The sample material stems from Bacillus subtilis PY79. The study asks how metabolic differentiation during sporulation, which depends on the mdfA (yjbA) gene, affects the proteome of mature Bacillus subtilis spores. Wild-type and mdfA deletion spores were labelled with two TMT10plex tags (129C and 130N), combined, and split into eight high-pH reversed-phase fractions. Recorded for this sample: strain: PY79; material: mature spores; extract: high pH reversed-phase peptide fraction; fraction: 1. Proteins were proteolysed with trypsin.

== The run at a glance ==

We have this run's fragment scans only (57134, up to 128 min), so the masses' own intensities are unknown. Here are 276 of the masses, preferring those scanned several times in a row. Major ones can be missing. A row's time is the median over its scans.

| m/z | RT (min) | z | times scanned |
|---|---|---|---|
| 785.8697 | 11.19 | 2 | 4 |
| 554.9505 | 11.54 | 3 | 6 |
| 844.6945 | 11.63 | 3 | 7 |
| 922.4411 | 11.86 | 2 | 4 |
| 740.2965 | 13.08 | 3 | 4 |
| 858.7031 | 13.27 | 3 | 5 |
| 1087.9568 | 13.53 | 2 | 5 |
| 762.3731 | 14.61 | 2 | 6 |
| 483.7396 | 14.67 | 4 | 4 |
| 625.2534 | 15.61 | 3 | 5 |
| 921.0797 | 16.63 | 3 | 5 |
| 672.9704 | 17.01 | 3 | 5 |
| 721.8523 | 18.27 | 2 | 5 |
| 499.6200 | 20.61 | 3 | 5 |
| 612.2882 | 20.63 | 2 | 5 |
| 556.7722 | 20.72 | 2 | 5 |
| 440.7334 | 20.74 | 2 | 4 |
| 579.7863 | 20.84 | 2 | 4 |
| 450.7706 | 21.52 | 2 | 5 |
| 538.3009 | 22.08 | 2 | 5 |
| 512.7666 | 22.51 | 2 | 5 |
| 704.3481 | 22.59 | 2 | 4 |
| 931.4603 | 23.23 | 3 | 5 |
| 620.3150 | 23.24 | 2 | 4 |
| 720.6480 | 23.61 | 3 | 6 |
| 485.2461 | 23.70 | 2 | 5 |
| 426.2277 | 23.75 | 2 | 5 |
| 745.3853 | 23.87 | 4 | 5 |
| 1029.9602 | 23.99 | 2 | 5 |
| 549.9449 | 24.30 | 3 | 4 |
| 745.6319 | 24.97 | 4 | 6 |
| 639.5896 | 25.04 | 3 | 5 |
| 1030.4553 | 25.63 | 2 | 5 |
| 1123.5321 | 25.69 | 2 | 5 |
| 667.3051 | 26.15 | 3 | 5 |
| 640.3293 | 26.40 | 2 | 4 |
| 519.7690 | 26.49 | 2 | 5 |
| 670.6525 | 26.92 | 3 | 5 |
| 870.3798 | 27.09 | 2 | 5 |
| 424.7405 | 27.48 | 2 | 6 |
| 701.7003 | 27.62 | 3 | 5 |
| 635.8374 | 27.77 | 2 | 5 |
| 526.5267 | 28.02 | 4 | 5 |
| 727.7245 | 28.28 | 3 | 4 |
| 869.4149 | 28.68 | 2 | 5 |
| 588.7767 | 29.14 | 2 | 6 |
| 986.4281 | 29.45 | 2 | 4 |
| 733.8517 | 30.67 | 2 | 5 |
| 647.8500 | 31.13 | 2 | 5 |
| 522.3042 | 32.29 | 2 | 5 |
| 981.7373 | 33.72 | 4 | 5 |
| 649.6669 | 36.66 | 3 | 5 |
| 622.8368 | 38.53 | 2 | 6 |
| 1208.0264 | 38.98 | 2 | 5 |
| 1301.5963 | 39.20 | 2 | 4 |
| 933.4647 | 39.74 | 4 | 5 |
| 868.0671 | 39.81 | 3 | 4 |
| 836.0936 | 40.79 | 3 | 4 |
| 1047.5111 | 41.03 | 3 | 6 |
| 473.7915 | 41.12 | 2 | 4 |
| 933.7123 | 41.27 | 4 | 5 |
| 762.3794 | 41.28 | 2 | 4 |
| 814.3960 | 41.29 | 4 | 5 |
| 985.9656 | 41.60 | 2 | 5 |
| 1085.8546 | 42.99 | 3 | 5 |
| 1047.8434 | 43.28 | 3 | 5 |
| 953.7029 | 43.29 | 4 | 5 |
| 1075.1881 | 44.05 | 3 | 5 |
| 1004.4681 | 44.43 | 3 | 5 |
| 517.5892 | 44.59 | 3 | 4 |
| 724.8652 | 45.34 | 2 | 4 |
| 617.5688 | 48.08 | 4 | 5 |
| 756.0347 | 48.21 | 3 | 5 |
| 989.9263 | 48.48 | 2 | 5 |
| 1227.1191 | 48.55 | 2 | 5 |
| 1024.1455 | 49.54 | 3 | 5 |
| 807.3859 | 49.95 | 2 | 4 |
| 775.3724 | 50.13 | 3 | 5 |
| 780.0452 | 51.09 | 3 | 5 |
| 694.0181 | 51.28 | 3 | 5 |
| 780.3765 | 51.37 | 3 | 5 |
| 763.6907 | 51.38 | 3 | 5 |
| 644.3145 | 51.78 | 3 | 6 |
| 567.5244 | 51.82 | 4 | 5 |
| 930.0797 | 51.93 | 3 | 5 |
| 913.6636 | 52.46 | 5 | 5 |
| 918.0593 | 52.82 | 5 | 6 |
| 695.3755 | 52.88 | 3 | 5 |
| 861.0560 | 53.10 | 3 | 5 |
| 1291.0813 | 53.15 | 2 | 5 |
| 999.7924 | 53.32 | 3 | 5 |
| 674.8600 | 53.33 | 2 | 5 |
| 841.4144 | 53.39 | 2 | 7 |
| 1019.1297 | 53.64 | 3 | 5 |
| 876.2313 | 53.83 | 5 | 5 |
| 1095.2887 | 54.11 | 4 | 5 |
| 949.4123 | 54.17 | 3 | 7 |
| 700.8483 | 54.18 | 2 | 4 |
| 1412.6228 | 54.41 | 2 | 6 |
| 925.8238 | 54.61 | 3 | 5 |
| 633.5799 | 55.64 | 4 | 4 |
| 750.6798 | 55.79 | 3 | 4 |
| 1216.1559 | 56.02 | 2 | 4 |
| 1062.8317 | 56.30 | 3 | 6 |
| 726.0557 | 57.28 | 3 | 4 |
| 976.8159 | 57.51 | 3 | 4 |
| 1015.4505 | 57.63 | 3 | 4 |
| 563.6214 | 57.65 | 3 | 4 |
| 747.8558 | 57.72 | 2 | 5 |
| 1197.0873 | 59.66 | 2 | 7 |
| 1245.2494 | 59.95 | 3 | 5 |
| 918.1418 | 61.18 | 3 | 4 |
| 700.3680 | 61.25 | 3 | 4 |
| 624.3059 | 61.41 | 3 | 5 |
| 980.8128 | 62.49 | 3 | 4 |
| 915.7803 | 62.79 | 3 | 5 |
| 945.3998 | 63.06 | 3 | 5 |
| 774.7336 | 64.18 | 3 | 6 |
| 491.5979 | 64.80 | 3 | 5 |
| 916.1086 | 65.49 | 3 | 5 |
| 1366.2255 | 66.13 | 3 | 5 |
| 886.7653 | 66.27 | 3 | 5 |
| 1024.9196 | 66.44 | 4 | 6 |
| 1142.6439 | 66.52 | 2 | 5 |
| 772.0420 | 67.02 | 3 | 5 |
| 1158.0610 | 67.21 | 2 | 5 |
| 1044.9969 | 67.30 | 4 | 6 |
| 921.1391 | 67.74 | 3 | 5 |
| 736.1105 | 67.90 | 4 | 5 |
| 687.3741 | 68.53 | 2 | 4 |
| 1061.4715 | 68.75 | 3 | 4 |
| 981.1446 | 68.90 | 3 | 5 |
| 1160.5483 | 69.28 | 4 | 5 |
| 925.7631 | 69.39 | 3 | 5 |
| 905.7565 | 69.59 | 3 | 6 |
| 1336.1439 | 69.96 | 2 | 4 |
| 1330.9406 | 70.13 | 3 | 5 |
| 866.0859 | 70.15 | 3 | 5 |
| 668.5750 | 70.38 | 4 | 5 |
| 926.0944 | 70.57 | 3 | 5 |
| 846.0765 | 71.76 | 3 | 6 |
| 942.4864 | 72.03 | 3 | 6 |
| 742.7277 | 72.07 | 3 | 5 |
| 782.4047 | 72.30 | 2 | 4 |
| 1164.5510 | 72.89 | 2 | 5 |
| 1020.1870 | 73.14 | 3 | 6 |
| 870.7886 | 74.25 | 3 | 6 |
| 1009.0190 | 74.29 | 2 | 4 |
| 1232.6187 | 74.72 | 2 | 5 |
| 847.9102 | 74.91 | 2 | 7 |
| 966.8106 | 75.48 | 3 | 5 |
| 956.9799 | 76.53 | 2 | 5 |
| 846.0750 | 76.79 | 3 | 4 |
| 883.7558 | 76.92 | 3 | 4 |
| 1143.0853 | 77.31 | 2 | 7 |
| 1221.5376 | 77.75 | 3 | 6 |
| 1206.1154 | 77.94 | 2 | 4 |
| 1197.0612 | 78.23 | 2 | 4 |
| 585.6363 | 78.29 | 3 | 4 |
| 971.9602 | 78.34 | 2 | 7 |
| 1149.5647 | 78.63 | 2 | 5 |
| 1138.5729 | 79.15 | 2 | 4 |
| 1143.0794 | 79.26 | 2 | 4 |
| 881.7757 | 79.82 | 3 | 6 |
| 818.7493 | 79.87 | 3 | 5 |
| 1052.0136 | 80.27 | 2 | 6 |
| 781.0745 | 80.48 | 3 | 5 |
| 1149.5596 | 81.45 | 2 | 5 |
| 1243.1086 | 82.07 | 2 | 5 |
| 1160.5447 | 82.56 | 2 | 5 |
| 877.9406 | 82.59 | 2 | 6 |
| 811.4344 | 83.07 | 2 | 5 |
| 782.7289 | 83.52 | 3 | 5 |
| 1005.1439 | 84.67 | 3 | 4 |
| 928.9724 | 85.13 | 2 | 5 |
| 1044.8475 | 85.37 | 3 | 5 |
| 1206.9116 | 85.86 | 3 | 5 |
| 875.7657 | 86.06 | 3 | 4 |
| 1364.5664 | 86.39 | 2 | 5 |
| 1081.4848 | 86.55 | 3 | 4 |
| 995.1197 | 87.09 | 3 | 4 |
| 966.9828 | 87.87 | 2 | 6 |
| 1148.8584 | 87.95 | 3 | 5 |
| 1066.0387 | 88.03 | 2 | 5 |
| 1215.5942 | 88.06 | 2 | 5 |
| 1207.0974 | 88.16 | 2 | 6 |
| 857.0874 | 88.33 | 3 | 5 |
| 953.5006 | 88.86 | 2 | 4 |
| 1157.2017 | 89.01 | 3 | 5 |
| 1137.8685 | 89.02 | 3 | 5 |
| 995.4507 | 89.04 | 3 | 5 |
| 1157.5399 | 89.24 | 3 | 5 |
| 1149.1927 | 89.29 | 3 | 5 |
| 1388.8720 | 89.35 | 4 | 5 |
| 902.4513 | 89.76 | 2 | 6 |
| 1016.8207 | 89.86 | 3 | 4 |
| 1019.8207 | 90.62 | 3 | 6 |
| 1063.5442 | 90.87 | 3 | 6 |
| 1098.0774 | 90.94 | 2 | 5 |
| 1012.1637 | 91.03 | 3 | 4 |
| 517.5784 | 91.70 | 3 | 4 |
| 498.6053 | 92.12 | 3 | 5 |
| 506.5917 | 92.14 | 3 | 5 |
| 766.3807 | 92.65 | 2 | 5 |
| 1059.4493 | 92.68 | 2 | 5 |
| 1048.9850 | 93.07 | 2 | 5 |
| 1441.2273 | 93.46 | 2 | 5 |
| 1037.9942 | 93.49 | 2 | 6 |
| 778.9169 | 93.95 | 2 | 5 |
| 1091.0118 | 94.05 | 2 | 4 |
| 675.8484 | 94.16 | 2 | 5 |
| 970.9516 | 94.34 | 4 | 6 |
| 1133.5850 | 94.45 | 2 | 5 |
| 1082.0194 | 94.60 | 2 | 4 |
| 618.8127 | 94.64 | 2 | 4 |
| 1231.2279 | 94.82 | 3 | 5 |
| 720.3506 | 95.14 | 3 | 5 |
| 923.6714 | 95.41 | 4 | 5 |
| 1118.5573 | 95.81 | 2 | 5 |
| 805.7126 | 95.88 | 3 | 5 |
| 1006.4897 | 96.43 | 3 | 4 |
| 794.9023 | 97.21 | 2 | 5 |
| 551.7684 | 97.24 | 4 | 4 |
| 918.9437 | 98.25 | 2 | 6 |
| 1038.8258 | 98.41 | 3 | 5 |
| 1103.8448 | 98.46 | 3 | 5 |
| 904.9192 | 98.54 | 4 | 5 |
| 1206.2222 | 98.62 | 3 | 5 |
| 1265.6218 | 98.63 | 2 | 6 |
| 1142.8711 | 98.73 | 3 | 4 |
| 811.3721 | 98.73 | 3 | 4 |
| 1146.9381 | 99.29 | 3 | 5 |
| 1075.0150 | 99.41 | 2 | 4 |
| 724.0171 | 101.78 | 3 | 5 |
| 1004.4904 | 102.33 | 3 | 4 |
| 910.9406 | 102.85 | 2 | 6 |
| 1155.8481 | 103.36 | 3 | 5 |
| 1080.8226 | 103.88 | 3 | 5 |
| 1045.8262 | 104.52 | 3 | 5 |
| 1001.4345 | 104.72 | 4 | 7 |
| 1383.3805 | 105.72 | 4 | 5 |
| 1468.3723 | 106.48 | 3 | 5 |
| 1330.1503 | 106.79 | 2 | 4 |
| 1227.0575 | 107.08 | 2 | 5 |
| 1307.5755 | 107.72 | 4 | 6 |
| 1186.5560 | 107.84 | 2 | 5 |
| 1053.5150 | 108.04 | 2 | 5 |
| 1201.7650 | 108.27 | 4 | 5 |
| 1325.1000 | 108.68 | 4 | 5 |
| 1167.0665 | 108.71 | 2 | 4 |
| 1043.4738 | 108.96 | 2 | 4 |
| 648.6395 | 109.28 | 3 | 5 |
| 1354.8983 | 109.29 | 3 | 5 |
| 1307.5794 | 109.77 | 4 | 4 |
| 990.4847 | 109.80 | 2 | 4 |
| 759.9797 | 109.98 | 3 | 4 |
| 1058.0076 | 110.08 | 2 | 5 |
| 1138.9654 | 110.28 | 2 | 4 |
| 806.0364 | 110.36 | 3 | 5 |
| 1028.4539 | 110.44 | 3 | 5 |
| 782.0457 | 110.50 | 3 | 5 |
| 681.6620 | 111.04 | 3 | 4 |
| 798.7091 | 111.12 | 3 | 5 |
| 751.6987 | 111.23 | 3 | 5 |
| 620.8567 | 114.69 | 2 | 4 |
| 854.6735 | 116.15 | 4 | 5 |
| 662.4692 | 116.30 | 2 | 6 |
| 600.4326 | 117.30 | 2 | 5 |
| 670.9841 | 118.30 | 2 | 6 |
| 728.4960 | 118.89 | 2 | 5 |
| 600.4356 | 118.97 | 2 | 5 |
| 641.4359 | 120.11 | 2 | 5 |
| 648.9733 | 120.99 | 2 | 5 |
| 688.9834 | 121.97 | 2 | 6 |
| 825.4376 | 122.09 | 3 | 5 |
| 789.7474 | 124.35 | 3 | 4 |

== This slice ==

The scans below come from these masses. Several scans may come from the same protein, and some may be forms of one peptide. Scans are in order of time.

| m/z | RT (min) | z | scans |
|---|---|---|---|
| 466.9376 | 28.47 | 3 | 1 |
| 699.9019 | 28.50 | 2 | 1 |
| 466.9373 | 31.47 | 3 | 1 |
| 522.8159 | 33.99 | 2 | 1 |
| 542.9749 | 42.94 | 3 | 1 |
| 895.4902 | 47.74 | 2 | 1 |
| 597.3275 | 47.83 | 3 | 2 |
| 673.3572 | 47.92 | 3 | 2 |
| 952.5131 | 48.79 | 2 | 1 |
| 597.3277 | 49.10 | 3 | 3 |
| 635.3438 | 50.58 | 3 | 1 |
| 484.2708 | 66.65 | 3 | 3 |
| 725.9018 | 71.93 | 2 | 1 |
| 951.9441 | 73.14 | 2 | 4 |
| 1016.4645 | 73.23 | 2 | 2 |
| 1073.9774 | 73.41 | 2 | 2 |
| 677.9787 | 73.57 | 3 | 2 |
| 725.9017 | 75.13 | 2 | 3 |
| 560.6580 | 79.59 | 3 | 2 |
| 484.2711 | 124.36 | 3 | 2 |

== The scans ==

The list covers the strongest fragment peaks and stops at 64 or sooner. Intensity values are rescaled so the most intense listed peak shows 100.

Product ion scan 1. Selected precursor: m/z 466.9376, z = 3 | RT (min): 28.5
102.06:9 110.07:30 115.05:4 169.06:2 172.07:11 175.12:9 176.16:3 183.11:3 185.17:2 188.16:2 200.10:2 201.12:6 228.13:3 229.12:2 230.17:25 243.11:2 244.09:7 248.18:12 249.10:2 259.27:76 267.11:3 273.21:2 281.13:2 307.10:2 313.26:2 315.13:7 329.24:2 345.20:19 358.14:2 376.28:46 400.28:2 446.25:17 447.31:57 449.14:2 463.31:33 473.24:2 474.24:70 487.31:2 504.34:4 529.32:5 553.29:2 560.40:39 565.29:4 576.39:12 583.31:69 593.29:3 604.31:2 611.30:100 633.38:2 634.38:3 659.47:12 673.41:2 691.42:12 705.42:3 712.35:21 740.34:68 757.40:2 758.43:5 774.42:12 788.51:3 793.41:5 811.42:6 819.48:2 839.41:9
Suggested sequence: (tmt)-DEHEVIAK(tmt) [99%]
Peak identities: 376.28 = y1, 447.31 = y2, 560.40 = y3, 659.47 = y4, 788.51 = y5, 345.20 = b1, 474.24 = b2, 611.30 = b3, 740.34 = b4, 839.41 = b5, 593.29 = b3-H2O, 446.25 = a2, 583.31 = a3, 712.35 = a4, 811.42 = a5, 201.12 = int EV-CO, 229.12 = int EV, 249.10 = int EH-H2O, 267.11 = int EH, 102.06 = imm. E, 110.07 = imm. H, 230.17 = intact tag

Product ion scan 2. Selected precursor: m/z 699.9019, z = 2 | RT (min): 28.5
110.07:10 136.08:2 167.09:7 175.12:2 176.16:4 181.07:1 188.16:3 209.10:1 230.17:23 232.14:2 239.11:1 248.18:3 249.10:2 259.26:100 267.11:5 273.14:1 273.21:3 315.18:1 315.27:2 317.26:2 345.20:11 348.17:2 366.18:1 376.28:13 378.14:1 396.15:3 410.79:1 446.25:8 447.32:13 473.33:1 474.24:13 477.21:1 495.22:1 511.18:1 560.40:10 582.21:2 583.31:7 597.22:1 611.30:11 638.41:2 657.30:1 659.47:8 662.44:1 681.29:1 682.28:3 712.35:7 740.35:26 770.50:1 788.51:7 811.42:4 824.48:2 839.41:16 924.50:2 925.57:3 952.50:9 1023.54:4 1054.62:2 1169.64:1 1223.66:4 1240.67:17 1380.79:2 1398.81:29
The same neutral mass as scan 1, in a different charge state and at about the same time. Shared peaks include that scan's b3, b4, b5, y1, y2, y3, y4 and y5.
Suggested sequence: (tmt)-DEHEVIAK(tmt) [99%]
Peak identities: 376.28 = y1, 447.32 = y2, 560.40 = y3, 659.47 = y4, 788.51 = y5, 925.57 = y6, 1054.62 = y7, 345.20 = b1, 474.24 = b2, 611.30 = b3, 740.35 = b4, 839.41 = b5, 952.50 = b6, 1023.54 = b7, 770.50 = y5-H2O, 446.25 = a2, 583.31 = a3, 712.35 = a4, 811.42 = a5, 924.50 = a6, 1398.81 = prec, 239.11 = int EH-CO, 249.10 = int EH-H2O, 267.11 = int EH, 348.17 = int HEV-H2O, 366.18 = int HEV, 378.14 = int EHE-H2O, 396.15 = int EHE, 495.22 = int EHEV, 110.07 = imm. H, 230.17 = intact tag

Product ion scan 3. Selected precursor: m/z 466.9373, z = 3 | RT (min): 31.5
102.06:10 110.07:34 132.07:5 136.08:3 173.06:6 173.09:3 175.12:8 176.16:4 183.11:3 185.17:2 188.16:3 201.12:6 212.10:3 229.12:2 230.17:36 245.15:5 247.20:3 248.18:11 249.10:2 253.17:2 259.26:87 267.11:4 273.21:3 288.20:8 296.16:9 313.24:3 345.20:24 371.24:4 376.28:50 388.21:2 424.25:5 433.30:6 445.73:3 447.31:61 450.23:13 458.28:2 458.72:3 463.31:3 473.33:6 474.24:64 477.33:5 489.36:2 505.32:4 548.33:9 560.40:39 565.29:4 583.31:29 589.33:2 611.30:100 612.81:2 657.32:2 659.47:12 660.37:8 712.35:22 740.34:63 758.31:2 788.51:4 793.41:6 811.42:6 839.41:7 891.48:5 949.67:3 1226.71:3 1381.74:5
Same neutral mass as scan 2, at another charge, but 3 min later. Shared peaks include scan 2's b3, b4, b5, y1, y2, y3, y4 and y5.
Suggested sequence: (tmt)-DEHEVIAK(tmt) [99%]
Peak identities: 376.28 = y1, 447.31 = y2, 560.40 = y3, 659.47 = y4, 788.51 = y5, 345.20 = b1, 474.24 = b2, 611.30 = b3, 740.34 = b4, 839.41 = b5, 583.31 = a3, 712.35 = a4, 811.42 = a5, 201.12 = int EV-CO, 229.12 = int EV, 249.10 = int EH-H2O, 267.11 = int EH, 102.06 = imm. E, 110.07 = imm. H, 230.17 = intact tag

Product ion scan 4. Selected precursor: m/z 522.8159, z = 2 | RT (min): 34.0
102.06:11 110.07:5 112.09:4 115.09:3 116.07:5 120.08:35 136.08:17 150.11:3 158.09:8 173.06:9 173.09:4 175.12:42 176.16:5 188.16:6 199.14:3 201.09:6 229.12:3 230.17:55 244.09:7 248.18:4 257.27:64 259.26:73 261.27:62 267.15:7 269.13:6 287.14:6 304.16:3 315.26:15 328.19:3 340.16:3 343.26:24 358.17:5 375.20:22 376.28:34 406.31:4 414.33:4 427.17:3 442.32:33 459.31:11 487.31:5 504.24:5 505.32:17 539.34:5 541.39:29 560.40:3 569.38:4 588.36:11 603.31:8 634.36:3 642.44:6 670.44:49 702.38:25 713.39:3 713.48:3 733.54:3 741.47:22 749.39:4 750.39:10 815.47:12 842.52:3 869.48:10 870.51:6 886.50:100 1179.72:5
Suggested sequence: (tmt)-IVVQ(deam)AER [99%]
Peak identities: 175.12 = y1, 304.16 = y2, 375.20 = y3, 504.24 = y4, 603.31 = y5, 702.38 = y6, 343.26 = b1, 442.32 = b2, 541.39 = b3, 670.44 = b4, 741.47 = b5, 870.51 = b6, 158.09 = y1-NH3, 287.14 = y2-NH3, 358.17 = y3-NH3, 315.26 = a1, 414.33 = a2, 642.44 = a4, 713.48 = a5, 842.52 = a6, 328.19 = int VVQ(deam), 102.06 = imm. E, 112.09 = imm. R-NH3, 230.17 = intact tag

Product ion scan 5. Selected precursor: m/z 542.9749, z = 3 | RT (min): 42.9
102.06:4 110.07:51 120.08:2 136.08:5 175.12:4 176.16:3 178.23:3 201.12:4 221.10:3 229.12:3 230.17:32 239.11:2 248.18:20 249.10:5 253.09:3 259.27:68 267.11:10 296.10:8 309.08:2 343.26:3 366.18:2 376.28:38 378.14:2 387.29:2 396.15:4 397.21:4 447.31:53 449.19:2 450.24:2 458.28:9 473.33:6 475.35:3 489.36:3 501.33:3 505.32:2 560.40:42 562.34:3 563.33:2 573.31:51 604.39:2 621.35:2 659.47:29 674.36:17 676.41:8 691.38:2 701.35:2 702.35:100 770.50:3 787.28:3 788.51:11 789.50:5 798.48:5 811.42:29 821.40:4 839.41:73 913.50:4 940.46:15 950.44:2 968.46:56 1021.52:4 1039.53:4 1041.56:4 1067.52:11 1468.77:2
Relative to scan 1, the neutral mass is about 228.11 Da heavier. The peaks in common include that scan's y1, y2, y3, y4 and y5. Moved by the same mass: that scan's b1 to 573.31 (b3 here), b2 to 702.35 (b4 here), b3 to 839.41 (b5 here), b4 to 968.46 (b6 here), b5 to 1067.52 (b7 here).
Suggested sequence: (tmt)-LDDEHEVIAK(tmt) [99%]
Peak identities: 376.28 = y1, 447.31 = y2, 560.40 = y3, 659.47 = y4, 788.51 = y5, 343.26 = b1, 458.28 = b2, 573.31 = b3, 702.35 = b4, 839.41 = b5, 968.46 = b6, 1067.52 = b7, 770.50 = y5-H2O, 821.40 = b5-H2O, 950.44 = b6-H2O, 674.36 = a4, 811.42 = a5, 940.46 = a6, 1039.53 = a7, 201.12 = int EV-CO, 229.12 = int EV, 239.11 = int EH-CO, 249.10 = int EH-H2O, 267.11 = int EH, 366.18 = int HEV, 378.14 = int EHE-H2O, 396.15 = int EHE, 102.06 = imm. E, 110.07 = imm. H, 230.17 = intact tag

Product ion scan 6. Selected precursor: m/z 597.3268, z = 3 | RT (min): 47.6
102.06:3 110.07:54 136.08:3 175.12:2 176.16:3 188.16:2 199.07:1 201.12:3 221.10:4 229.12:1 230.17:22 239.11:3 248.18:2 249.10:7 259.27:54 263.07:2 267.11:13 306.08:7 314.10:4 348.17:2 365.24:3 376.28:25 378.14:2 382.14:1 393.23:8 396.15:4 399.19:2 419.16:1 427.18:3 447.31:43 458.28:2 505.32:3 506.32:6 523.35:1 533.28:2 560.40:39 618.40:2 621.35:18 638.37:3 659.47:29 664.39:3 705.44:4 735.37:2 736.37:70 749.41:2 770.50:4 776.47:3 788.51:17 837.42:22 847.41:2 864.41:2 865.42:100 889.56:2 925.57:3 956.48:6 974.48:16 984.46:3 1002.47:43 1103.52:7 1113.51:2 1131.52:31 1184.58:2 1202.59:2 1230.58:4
Compared with scan 5, this peptide measures about 163.06 Da heavier. Shared peaks include scan 5's y1, y2, y3, y4 and y5. Moved by the same mass: scan 5's b1 to 506.32 (b2 here), b2 to 621.35 (b3 here), b3 to 736.37 (b4 here), b4 to 865.42 (b5 here), b5 to 1002.47 (b6 here).
Suggested sequence: (tmt)-YLDDEHEVIAK(tmt) [99%]
Peak identities: 376.28 = y1, 447.31 = y2, 560.40 = y3, 659.47 = y4, 788.51 = y5, 925.57 = y6, 393.23 = b1, 506.32 = b2, 621.35 = b3, 736.37 = b4, 865.42 = b5, 1002.47 = b6, 1131.52 = b7, 1230.58 = b8, 770.50 = y5-H2O, 847.41 = b5-H2O, 984.46 = b6-H2O, 1113.51 = b7-H2O, 365.24 = a1, 837.42 = a5, 974.48 = a6, 1103.52 = a7, 1202.59 = a8, 201.12 = int LD-CO, 229.12 = int LD, 239.11 = int EH-CO, 249.10 = int EH-H2O, 267.11 = int EH, 378.14 = int EHE-H2O, 382.14 = int DEH, 396.15 = int EHE, 102.06 = imm. E, 110.07 = imm. H, 136.08 = imm. Y, 230.17 = intact tag

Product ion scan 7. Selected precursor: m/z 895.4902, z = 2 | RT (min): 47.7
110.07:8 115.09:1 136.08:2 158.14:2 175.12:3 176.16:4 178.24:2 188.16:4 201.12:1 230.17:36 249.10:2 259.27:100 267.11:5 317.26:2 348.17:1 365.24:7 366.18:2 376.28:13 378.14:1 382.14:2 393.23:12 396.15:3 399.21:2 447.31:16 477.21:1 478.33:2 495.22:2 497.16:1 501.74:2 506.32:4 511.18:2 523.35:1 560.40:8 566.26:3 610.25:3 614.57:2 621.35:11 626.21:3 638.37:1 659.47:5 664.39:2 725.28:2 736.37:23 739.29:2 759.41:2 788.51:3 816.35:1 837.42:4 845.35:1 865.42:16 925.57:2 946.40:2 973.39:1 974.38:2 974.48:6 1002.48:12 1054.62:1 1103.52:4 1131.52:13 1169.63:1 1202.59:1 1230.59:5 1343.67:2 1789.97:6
Same neutral mass as scan 6, at another charge and at about the same time. Shared peaks include scan 6's b7, b8, y1, y2, y3, y4, y5 and y6.
Suggested sequence: (tmt)-YLDDEHEVIAK(tmt) [99%]
Peak identities: 376.28 = y1, 447.31 = y2, 560.40 = y3, 659.47 = y4, 788.51 = y5, 925.57 = y6, 1054.62 = y7, 393.23 = b1, 506.32 = b2, 621.35 = b3, 736.37 = b4, 865.42 = b5, 1002.48 = b6, 501.74 = b6^2+, 1131.52 = b7, 566.26 = b7^2+, 1230.59 = b8, 1343.67 = b9, 365.24 = a1, 478.33 = a2, 837.42 = a5, 974.48 = a6, 1103.52 = a7, 1202.59 = a8, 1789.97 = prec, 249.10 = int EH-H2O, 267.11 = int EH, 348.17 = int HEV-H2O, 366.18 = int HEV, 378.14 = int EHE-H2O, 382.14 = int DEH, 396.15 = int EHE, 495.22 = int EHEV, 497.16 = int DDEH, 511.18 = int DEHE, 110.07 = imm. H, 136.08 = imm. Y, 230.17 = intact tag

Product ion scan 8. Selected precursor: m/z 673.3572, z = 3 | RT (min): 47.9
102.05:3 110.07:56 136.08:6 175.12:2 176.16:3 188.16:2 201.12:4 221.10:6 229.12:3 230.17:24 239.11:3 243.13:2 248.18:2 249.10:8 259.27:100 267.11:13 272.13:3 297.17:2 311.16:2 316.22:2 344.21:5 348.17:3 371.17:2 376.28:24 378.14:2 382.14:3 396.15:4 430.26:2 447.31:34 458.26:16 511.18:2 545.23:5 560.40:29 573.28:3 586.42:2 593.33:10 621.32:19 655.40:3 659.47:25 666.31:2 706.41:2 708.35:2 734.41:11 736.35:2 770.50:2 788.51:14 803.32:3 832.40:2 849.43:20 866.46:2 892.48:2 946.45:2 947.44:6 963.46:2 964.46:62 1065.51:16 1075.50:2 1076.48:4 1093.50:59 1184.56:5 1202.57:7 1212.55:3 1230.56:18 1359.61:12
Compared with scan 7, this peptide measures about 228.08 Da heavier. Recurring here: that scan's y1, y2, y3, y4 and y5. Shifted by that mass: that scan's b1 to 621.32 (b3 here), b2 to 734.41 (b4 here), b3 to 849.43 (b5 here), b4 to 964.46 (b6 here), b5 to 1093.50 (b7 here).
Suggested sequence: (tmt)-NNYLDDEHEVIAK(tmt) [99%]
Peak identities: 376.28 = y1, 447.31 = y2, 560.40 = y3, 659.47 = y4, 788.51 = y5, 344.21 = b1, 458.26 = b2, 621.32 = b3, 734.41 = b4, 849.43 = b5, 964.46 = b6, 1093.50 = b7, 1230.56 = b8, 1359.61 = b9, 770.50 = y5-H2O, 832.40 = b5-NH3, 946.45 = b6-H2O, 947.44 = b6-NH3, 1075.50 = b7-H2O, 1076.48 = b7-NH3, 1212.55 = b8-H2O, 316.22 = a1, 430.26 = a2, 593.33 = a3, 706.41 = a4, 1065.51 = a7, 1202.57 = a8, 201.12 = int LD-CO, 229.12 = int LD, 239.11 = int EH-CO, 249.10 = int EH-H2O, 267.11 = int EH, 378.14 = int EHE-H2O, 382.14 = int DEH, 396.15 = int EHE, 511.18 = int DEHE, 102.05 = imm. E, 110.07 = imm. H, 136.08 = imm. Y, 230.17 = intact tag

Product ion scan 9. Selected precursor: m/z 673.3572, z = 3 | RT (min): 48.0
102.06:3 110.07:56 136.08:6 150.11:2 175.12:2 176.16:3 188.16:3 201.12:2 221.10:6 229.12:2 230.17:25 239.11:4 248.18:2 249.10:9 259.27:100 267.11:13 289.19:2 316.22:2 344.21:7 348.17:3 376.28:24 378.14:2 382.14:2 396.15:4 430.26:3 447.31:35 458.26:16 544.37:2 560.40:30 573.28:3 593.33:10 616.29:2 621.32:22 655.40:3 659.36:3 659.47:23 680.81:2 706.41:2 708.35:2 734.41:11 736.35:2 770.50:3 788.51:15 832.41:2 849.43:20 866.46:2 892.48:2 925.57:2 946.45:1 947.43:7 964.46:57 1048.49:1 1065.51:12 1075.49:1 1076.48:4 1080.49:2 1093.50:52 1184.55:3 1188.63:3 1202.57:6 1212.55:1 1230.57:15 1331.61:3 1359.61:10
The same precursor as scan 8 and at about the same time. Shared peaks include that scan's b7, b8, b9, y1, y2, y3, y4 and y5.
Suggested sequence: (tmt)-NNYLDDEHEVIAK(tmt) [99%]
Peak identities: 376.28 = y1, 447.31 = y2, 560.40 = y3, 659.47 = y4, 788.51 = y5, 925.57 = y6, 344.21 = b1, 458.26 = b2, 621.32 = b3, 734.41 = b4, 849.43 = b5, 964.46 = b6, 1093.50 = b7, 1230.57 = b8, 1359.61 = b9, 770.50 = y5-H2O, 832.41 = b5-NH3, 946.45 = b6-H2O, 947.43 = b6-NH3, 1075.49 = b7-H2O, 1076.48 = b7-NH3, 1212.55 = b8-H2O, 316.22 = a1, 430.26 = a2, 593.33 = a3, 706.41 = a4, 1065.51 = a7, 1202.57 = a8, 1331.61 = a9, 201.12 = int LD-CO, 229.12 = int LD, 239.11 = int EH-CO, 249.10 = int EH-H2O, 267.11 = int EH, 378.14 = int EHE-H2O, 382.14 = int DEH, 396.15 = int EHE, 102.06 = imm. E, 110.07 = imm. H, 136.08 = imm. Y, 230.17 = intact tag

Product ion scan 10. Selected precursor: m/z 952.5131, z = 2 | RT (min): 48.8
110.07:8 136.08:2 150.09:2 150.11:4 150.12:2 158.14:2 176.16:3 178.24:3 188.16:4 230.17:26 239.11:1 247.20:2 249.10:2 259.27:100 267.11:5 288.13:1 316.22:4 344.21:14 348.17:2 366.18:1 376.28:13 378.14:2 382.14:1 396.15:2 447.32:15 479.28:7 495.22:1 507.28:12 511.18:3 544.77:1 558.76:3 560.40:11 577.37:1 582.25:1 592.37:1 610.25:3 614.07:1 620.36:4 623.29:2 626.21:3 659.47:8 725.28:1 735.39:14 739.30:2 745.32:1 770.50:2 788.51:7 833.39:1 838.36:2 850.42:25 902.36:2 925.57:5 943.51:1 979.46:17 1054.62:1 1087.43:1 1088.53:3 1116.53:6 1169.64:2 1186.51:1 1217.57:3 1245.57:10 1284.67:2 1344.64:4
Compared with scan 8, the neutral mass is about 114.04 Da lighter. Recurring here: scan 8's b1, y1, y2, y3, y4 and y5. Moved by the same mass: scan 8's b3 to 507.28 (b2 here), b4 to 620.36 (b3 here), b5 to 735.39 (b4 here), b6 to 850.42 (b5 here), b7 to 979.46 (b6 here).
Suggested sequence: (tmt)-NYLDDEHEVIAK(tmt) [99%]
Peak identities: 376.28 = y1, 447.32 = y2, 560.40 = y3, 659.47 = y4, 788.51 = y5, 925.57 = y6, 1054.62 = y7, 1169.64 = y8, 1284.67 = y9, 344.21 = b1, 507.28 = b2, 620.36 = b3, 735.39 = b4, 850.42 = b5, 979.46 = b6, 1116.53 = b7, 558.76 = b7^2+, 1245.57 = b8, 623.29 = b8^2+, 1344.64 = b9, 770.50 = y5-H2O, 833.39 = b5-NH3, 316.22 = a1, 479.28 = a2, 592.37 = a3, 1088.53 = a7, 1217.57 = a8, 943.51 = prec-H2O^2+, 239.11 = int EH-CO, 249.10 = int EH-H2O, 267.11 = int EH, 348.17 = int HEV-H2O, 366.18 = int HEV, 378.14 = int EHE-H2O, 382.14 = int DEH, 396.15 = int EHE, 495.22 = int EHEV, 511.18 = int DEHE, 110.07 = imm. H, 136.08 = imm. Y, 230.17 = intact tag

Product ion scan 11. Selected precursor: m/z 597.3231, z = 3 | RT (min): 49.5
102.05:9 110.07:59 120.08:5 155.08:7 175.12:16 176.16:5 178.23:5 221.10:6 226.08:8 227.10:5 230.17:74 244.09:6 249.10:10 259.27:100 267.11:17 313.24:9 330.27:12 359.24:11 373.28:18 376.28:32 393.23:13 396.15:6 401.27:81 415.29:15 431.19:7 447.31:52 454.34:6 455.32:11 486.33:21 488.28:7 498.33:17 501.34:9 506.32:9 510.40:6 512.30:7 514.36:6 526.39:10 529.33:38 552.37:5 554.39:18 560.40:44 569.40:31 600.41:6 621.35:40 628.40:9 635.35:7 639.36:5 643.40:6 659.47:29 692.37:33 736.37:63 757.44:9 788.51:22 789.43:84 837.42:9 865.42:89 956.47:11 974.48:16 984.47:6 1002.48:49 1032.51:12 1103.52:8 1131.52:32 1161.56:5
Same precursor as scan 6, but 2 min later. Shared peaks include scan 6's b5, b6, b7, y1, y2, y3, y4 and y5.
Suggested sequence: (tmt)-YLDDEHEVIAK(tmt) [90%]
Peak identities: 376.28 = y1, 447.31 = y2, 560.40 = y3, 659.47 = y4, 788.51 = y5, 393.23 = b1, 506.32 = b2, 621.35 = b3, 736.37 = b4, 865.42 = b5, 1002.48 = b6, 1131.52 = b7, 984.47 = b6-H2O, 837.42 = a5, 974.48 = a6, 1103.52 = a7, 396.15 = int EHE, 102.05 = imm. E, 110.07 = imm. H, 230.17 = intact tag

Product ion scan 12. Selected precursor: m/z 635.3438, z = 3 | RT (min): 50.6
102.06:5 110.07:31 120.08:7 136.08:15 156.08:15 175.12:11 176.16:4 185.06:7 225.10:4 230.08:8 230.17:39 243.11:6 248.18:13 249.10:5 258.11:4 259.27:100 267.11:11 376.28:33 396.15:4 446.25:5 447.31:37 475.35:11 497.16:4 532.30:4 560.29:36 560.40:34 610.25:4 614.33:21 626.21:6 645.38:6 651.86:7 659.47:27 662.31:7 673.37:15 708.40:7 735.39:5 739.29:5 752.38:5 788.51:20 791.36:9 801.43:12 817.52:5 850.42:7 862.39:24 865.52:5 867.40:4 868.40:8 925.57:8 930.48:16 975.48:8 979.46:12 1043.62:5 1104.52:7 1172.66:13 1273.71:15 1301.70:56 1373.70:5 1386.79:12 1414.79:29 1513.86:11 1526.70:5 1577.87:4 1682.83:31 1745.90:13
Same neutral mass as scan 10, at another charge, but 2 min later. The peaks in common include scan 10's b5, b6, y1, y2, y3, y4, y5 and y6.
Suggested sequence: (tmt)-NYLDDEHEVIAK(tmt) [99%]
Peak identities: 376.28 = y1, 447.31 = y2, 560.40 = y3, 659.47 = y4, 788.51 = y5, 925.57 = y6, 735.39 = b4, 850.42 = b5, 979.46 = b6, 396.15 = int EHE, 497.16 = int DDEH, 102.06 = imm. E, 110.07 = imm. H, 136.08 = imm. Y, 230.17 = intact tag

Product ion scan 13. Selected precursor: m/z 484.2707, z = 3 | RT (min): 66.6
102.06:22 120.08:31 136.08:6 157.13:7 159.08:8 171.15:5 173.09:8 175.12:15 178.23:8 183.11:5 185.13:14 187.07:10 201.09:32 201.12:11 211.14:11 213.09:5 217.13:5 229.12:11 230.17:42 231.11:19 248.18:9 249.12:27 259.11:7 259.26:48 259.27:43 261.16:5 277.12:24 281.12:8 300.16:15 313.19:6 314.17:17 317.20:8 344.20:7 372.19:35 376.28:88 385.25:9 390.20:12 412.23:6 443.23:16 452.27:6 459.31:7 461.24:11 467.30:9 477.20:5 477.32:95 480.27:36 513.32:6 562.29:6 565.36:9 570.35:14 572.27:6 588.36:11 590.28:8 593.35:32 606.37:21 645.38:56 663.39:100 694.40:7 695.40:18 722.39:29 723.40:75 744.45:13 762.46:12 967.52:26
Suggested sequence: EFLAEVVGETK(tmt) [99%]
Peak identities: 376.28 = y1, 477.32 = y2, 606.37 = y3, 663.39 = y4, 762.46 = y5, 277.12 = b2, 390.20 = b3, 461.24 = b4, 590.28 = b5, 459.31 = y2-H2O, 588.36 = y3-H2O, 645.38 = y4-H2O, 744.45 = y5-H2O, 259.11 = b2-H2O, 372.19 = b3-H2O, 443.23 = b4-H2O, 572.27 = b5-H2O, 102.06 = a1, 249.12 = a2, 562.29 = a5, 157.13 = int LA-CO, 159.08 = int GE-CO, 173.09 = int AE-CO, 185.13 = int LA, 187.07 = int GE, 201.09 = int AE, 201.12 = int EV-CO, 229.12 = int EV, 261.16 = int FL, 300.16 = int AEV, 314.17 = int LAE, 120.08 = imm. F, 230.17 = intact tag

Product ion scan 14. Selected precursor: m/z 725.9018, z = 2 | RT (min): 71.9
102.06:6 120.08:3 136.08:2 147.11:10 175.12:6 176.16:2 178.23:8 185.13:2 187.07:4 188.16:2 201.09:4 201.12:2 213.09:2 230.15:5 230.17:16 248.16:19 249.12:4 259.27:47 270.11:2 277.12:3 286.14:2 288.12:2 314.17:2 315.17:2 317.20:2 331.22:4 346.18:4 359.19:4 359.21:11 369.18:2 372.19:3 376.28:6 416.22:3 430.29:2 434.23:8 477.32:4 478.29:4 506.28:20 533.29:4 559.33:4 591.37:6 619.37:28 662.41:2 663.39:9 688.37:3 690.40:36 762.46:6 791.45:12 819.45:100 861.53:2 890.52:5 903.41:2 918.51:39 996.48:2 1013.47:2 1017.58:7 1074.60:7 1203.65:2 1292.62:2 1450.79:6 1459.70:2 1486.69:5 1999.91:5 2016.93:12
Same neutral mass as scan 13, at another charge, but 5 min later. Shared peaks include scan 13's b2, y1, y2, y4 and y5.
Suggested sequence: EFLAEVVGETK(tmt) [65%]
Peak identities: 376.28 = y1, 477.32 = y2, 663.39 = y4, 762.46 = y5, 861.53 = y6, 277.12 = b2, 372.19 = b3-H2O, 102.06 = a1, 249.12 = a2, 1450.79 = prec, 120.08 = imm. F, 230.17 = intact tag

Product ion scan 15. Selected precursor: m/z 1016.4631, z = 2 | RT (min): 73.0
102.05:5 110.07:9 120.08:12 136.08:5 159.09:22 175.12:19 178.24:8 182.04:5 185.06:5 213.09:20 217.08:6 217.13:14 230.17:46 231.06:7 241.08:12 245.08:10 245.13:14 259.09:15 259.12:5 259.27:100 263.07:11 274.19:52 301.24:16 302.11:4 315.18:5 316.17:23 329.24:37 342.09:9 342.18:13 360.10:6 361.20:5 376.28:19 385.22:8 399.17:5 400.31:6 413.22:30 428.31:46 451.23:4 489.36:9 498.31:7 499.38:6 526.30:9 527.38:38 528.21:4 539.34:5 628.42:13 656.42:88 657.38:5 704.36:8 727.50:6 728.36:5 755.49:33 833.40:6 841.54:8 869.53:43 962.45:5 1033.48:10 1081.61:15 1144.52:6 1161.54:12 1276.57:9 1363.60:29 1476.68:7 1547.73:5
Suggested sequence: (tmt)-VVVEVNPDWEEDDEE [99%]
Peak identities: 329.24 = b1, 428.31 = b2, 527.38 = b3, 656.42 = b4, 755.49 = b5, 869.53 = b6, 1081.61 = b8, 259.09 = y2-H2O, 301.24 = a1, 400.31 = a2, 499.38 = a3, 628.42 = a4, 727.50 = a5, 841.54 = a6, 342.09 = int EDD-H2O, 360.10 = int EDD, 399.17 = int PDW, 528.21 = int PDWE, 102.05 = imm. E, 159.09 = imm. W, 230.17 = intact tag

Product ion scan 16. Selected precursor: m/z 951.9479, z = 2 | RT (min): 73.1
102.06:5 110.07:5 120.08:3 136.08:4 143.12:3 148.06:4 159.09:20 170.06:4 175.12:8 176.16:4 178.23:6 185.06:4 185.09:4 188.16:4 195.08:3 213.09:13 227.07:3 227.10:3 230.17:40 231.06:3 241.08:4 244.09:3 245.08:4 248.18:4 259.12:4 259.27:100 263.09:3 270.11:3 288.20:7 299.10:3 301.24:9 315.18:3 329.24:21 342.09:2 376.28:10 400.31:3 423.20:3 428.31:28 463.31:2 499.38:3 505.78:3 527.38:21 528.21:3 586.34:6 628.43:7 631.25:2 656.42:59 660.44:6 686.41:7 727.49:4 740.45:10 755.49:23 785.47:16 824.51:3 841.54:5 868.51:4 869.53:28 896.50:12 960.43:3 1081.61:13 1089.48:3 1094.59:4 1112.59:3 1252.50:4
Against scan 15, this peptide measures about 129.03 Da lighter. Recurring here: that scan's b1, b2, b3, b4, b5, b6 and b8.
Suggested sequence: (tmt)-VVVEVNPDWEEDDE [99%]
Peak identities: 148.06 = y1, 263.09 = y2, 329.24 = b1, 428.31 = b2, 527.38 = b3, 656.42 = b4, 755.49 = b5, 869.53 = b6, 1081.61 = b8, 245.08 = y2-H2O, 301.24 = a1, 400.31 = a2, 499.38 = a3, 628.43 = a4, 727.49 = a5, 841.54 = a6, 528.21 = int PDWE, 102.06 = imm. E, 159.09 = imm. W, 230.17 = intact tag

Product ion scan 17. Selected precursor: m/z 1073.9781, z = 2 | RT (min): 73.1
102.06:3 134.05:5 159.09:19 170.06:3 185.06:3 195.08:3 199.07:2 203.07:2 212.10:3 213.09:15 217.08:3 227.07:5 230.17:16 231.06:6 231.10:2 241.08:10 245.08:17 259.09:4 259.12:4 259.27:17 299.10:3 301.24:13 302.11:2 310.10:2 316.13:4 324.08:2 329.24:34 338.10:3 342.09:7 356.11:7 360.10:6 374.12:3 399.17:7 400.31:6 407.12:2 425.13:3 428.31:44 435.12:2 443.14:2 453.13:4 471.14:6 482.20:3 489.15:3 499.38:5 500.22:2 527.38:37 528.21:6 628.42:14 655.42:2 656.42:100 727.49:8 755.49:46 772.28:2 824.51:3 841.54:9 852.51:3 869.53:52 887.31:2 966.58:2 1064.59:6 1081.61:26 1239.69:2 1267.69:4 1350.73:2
Against scan 15, this peptide measures about 115.03 Da heavier. The peaks in common include that scan's b1, b2, b3, b4, b5, b6 and b8.
Suggested sequence: (tmt)-VVVEVNPDWEEDDEED [99%]
Peak identities: 134.05 = y1, 329.24 = b1, 428.31 = b2, 527.38 = b3, 656.42 = b4, 755.49 = b5, 869.53 = b6, 966.58 = b7, 1081.61 = b8, 1267.69 = b9, 245.08 = y2-H2O, 374.12 = y3-H2O, 489.15 = y4-H2O, 852.51 = b6-NH3, 1064.59 = b8-NH3, 301.24 = a1, 400.31 = a2, 499.38 = a3, 628.42 = a4, 727.49 = a5, 841.54 = a6, 1239.69 = a9, 203.07 = int DD-CO, 212.10 = int NP, 213.09 = int PD, 231.06 = int DD, 231.10 = int EE-CO, 241.08 = int EE-H2O, 259.09 = int EE, 302.11 = int DW, 316.13 = int WE, 342.09 = int EDD-H2O, 360.10 = int EDD, 399.17 = int PDW, 528.21 = int PDWE, 772.28 = int PDWEED, 102.06 = imm. E, 159.09 = imm. W, 230.17 = intact tag

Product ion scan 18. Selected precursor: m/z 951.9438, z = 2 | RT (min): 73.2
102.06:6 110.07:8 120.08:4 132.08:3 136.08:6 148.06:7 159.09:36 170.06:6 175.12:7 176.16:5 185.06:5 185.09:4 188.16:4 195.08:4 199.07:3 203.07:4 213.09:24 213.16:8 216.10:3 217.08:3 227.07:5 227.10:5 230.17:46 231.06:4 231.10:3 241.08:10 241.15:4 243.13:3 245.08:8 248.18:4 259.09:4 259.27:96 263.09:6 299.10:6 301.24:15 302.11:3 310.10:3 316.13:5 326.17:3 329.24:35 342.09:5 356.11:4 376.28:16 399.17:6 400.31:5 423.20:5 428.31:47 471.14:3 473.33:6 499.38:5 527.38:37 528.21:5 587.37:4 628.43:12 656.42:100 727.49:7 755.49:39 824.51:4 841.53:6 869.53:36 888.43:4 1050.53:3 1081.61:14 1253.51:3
The same precursor as scan 16 and at about the same time. The peaks in common include scan 16's b2, b3, b4, b5, b6, b8, y1 and y2.
Suggested sequence: (tmt)-VVVEVNPDWEEDDE [99%]
Peak identities: 148.06 = y1, 263.09 = y2, 329.24 = b1, 428.31 = b2, 527.38 = b3, 656.42 = b4, 755.49 = b5, 869.53 = b6, 1081.61 = b8, 245.08 = y2-H2O, 301.24 = a1, 400.31 = a2, 499.38 = a3, 628.43 = a4, 727.49 = a5, 841.53 = a6, 185.09 = int PD-CO, 203.07 = int DD-CO, 213.09 = int PD, 231.06 = int DD, 231.10 = int EE-CO, 241.08 = int EE-H2O, 259.09 = int EE, 302.11 = int DW, 316.13 = int WE, 399.17 = int PDW, 528.21 = int PDWE, 102.06 = imm. E, 159.09 = imm. W, 230.17 = intact tag

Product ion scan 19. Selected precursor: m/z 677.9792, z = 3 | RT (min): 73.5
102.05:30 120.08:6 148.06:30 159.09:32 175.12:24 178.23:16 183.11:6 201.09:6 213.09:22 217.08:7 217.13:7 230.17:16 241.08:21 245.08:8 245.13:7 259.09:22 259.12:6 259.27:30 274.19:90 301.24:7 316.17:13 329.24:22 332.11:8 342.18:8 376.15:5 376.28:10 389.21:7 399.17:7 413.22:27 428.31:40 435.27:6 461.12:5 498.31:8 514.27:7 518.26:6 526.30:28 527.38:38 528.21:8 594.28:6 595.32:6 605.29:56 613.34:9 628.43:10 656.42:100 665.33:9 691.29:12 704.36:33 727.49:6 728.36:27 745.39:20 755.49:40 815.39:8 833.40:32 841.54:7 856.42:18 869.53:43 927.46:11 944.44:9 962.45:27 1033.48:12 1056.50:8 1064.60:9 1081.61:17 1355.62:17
Same neutral mass as scan 15, in a different charge state. Recurring here: scan 15's b1, b2, b3, b4, b5, b6 and b8.
Suggested sequence: (tmt)-VVVEVNPDWEEDDEE [99%]
Peak identities: 148.06 = y1, 329.24 = b1, 428.31 = b2, 527.38 = b3, 656.42 = b4, 755.49 = b5, 869.53 = b6, 1081.61 = b8, 259.09 = y2-H2O, 301.24 = a1, 628.43 = a4, 727.49 = a5, 841.54 = a6, 399.17 = int PDW, 528.21 = int PDWE, 102.05 = imm. E, 159.09 = imm. W, 230.17 = intact tag

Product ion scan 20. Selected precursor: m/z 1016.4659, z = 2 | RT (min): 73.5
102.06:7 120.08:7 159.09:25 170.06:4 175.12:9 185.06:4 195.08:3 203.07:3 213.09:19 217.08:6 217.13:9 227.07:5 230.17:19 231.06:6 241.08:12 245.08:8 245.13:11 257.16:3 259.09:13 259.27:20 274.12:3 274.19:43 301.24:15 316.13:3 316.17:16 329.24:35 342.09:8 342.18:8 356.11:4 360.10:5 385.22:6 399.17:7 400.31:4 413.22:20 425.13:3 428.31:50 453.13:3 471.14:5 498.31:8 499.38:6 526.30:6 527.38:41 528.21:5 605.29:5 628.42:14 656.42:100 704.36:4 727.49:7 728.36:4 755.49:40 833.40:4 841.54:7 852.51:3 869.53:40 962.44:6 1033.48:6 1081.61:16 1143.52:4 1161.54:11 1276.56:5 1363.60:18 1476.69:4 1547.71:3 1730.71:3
Same neutral mass as scan 19, at another charge and at about the same time. The peaks in common include scan 19's b1, b2, b3, b4, b5, b6 and b8.
Suggested sequence: (tmt)-VVVEVNPDWEEDDEE [99%]
Peak identities: 329.24 = b1, 428.31 = b2, 527.38 = b3, 656.42 = b4, 755.49 = b5, 869.53 = b6, 1081.61 = b8, 259.09 = y2-H2O, 852.51 = b6-NH3, 301.24 = a1, 400.31 = a2, 499.38 = a3, 628.42 = a4, 727.49 = a5, 841.54 = a6, 203.07 = int DD-CO, 213.09 = int PD, 217.08 = int ED-CO, 227.07 = int ED-H2O, 231.06 = int DD, 245.08 = int ED, 316.13 = int WE, 342.09 = int EDD-H2O, 360.10 = int EDD, 399.17 = int PDW, 528.21 = int PDWE, 102.06 = imm. E, 159.09 = imm. W, 230.17 = intact tag

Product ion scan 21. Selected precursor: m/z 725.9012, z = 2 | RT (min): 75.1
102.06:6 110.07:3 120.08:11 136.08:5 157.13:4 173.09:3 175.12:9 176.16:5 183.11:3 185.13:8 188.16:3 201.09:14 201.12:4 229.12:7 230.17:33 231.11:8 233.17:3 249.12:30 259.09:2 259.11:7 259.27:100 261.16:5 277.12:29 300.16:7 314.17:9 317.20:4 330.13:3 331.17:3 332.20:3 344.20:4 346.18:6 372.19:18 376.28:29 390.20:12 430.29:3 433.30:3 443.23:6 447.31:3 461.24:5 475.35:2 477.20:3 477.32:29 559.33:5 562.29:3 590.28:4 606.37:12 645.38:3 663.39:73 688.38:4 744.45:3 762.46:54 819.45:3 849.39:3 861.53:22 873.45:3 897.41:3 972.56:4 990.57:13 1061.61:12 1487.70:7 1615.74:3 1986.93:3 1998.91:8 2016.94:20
The same neutral mass as scan 13, at another charge, but 9 min later. The peaks in common include scan 13's b3, b4, b5, y1, y2, y3, y4 and y5.
Suggested sequence: EFLAEVVGETK(tmt) [99%]
Peak identities: 376.28 = y1, 477.32 = y2, 606.37 = y3, 663.39 = y4, 762.46 = y5, 861.53 = y6, 990.57 = y7, 1061.61 = y8, 277.12 = b2, 390.20 = b3, 461.24 = b4, 590.28 = b5, 645.38 = y4-H2O, 744.45 = y5-H2O, 972.56 = y7-H2O, 259.11 = b2-H2O, 372.19 = b3-H2O, 443.23 = b4-H2O, 102.06 = a1, 249.12 = a2, 562.29 = a5, 157.13 = int LA-CO, 173.09 = int AE-CO, 185.13 = int LA, 201.09 = int AE, 201.12 = int EV-CO, 229.12 = int EV, 233.17 = int FL-CO, 261.16 = int FL, 300.16 = int AEV, 314.17 = int LAE, 332.20 = int FLA, 120.08 = imm. F, 230.17 = intact tag

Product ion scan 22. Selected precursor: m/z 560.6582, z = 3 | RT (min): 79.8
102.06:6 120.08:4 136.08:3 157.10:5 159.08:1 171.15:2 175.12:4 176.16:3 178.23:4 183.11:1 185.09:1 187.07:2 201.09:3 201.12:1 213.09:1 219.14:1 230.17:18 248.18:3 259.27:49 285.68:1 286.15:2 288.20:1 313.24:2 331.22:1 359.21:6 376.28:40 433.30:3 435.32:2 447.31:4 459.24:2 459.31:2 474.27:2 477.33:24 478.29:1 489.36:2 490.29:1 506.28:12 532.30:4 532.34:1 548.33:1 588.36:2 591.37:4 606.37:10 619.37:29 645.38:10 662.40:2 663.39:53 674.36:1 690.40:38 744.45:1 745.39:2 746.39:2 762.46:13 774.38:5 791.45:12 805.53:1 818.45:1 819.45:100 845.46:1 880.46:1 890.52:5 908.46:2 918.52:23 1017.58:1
Compared with scan 13, this peptide measures about 229.16 Da heavier. The peaks in common include that scan's y1, y2, y3, y4 and y5. Moved by the same mass: that scan's b2 to 506.28, b3 to 619.37, b4 to 690.40, b5 to 819.45.
Suggested sequence: (tmt)-EFLAEVVGETK(tmt) [99%]
Peak identities: 376.28 = y1, 477.33 = y2, 606.37 = y3, 663.39 = y4, 762.46 = y5, 359.21 = b1, 506.28 = b2, 619.37 = b3, 690.40 = b4, 819.45 = b5, 918.52 = b6, 1017.58 = b7, 459.31 = y2-H2O, 588.36 = y3-H2O, 645.38 = y4-H2O, 744.45 = y5-H2O, 331.22 = a1, 478.29 = a2, 591.37 = a3, 791.45 = a5, 890.52 = a6, 157.10 = int VG, 159.08 = int GE-CO, 187.07 = int GE, 201.09 = int AE, 102.06 = imm. E, 120.08 = imm. F, 230.17 = intact tag

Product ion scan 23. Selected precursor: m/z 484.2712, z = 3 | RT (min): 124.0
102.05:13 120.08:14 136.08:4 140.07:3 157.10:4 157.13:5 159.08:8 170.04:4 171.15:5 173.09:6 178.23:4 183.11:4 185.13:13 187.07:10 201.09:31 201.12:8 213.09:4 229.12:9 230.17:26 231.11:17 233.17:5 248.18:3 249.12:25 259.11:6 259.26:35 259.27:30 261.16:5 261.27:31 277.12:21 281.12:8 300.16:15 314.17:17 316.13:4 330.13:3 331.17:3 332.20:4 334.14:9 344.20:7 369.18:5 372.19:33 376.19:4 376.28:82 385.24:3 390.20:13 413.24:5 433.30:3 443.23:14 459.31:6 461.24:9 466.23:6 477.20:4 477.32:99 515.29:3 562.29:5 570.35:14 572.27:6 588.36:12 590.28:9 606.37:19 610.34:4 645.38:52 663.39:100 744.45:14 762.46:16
Same precursor as scan 13, but 57 min later. Recurring here: scan 13's b3, b4, b5, y1, y2, y3, y4 and y5.
Suggested sequence: EFLAEVVGETK(tmt) [99%]
Peak identities: 376.28 = y1, 477.32 = y2, 606.37 = y3, 663.39 = y4, 332.20 = y4^2+, 762.46 = y5, 277.12 = b2, 390.20 = b3, 461.24 = b4, 590.28 = b5, 459.31 = y2-H2O, 588.36 = y3-H2O, 645.38 = y4-H2O, 744.45 = y5-H2O, 259.11 = b2-H2O, 372.19 = b3-H2O, 443.23 = b4-H2O, 572.27 = b5-H2O, 102.05 = a1, 249.12 = a2, 562.29 = a5, 157.10 = int VG, 157.13 = int LA-CO, 159.08 = int GE-CO, 173.09 = int AE-CO, 185.13 = int LA, 187.07 = int GE, 201.09 = int AE, 201.12 = int EV-CO, 229.12 = int EV, 233.17 = int FL-CO, 261.16 = int FL, 300.16 = int AEV, 314.17 = int LAE, 413.24 = int LAEV, 120.08 = imm. F, 230.17 = intact tag

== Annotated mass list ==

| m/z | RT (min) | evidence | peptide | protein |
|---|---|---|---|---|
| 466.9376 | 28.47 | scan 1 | (tmt)-DEHEVIAK(tmt) | cotE |
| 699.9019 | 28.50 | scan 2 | (tmt)-DEHEVIAK(tmt) | cotE |
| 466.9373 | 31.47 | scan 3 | (tmt)-DEHEVIAK(tmt) | cotE |
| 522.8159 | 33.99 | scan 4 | (tmt)-IVVQ(deam)AER | cotE |
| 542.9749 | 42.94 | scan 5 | (tmt)-LDDEHEVIAK(tmt) | cotE |
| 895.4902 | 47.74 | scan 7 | (tmt)-YLDDEHEVIAK(tmt) | cotE |
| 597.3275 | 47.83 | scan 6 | (tmt)-YLDDEHEVIAK(tmt) | cotE |
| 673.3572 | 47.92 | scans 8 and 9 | (tmt)-NNYLDDEHEVIAK(tmt) | cotE |
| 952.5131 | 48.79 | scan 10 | (tmt)-NYLDDEHEVIAK(tmt) | cotE |
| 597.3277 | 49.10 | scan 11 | (tmt)-YLDDEHEVIAK(tmt) | cotE |
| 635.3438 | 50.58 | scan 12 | (tmt)-NYLDDEHEVIAK(tmt) | cotE |
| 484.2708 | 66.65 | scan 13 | EFLAEVVGETK(tmt) | cotE |
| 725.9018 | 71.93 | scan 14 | EFLAEVVGETK(tmt) (uncertain) | cotE, if the peptide is right |
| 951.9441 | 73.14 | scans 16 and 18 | (tmt)-VVVEVNPDWEEDDE | cotE |
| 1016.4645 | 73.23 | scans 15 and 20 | (tmt)-VVVEVNPDWEEDDEE | cotE |
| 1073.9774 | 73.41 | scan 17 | (tmt)-VVVEVNPDWEEDDEED | cotE |
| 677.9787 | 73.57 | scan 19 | (tmt)-VVVEVNPDWEEDDEE | cotE |
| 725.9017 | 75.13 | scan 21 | EFLAEVVGETK(tmt) | cotE |
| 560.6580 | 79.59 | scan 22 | (tmt)-EFLAEVVGETK(tmt) | cotE |
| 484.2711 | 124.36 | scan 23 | EFLAEVVGETK(tmt) | cotE |

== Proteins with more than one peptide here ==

- Scans 1, 2, 3, 4, 5, 6, 7, 8, 9, 10, 11, 12, 13, 15, 16, 17, 18, 19, 20, 21, 22 and 23: 10 peptides of Spore coat protein E (cotE, P14016). These scans cover residues 94-106 and 125-158 of its 181 residues. Scan 14 may belong here too.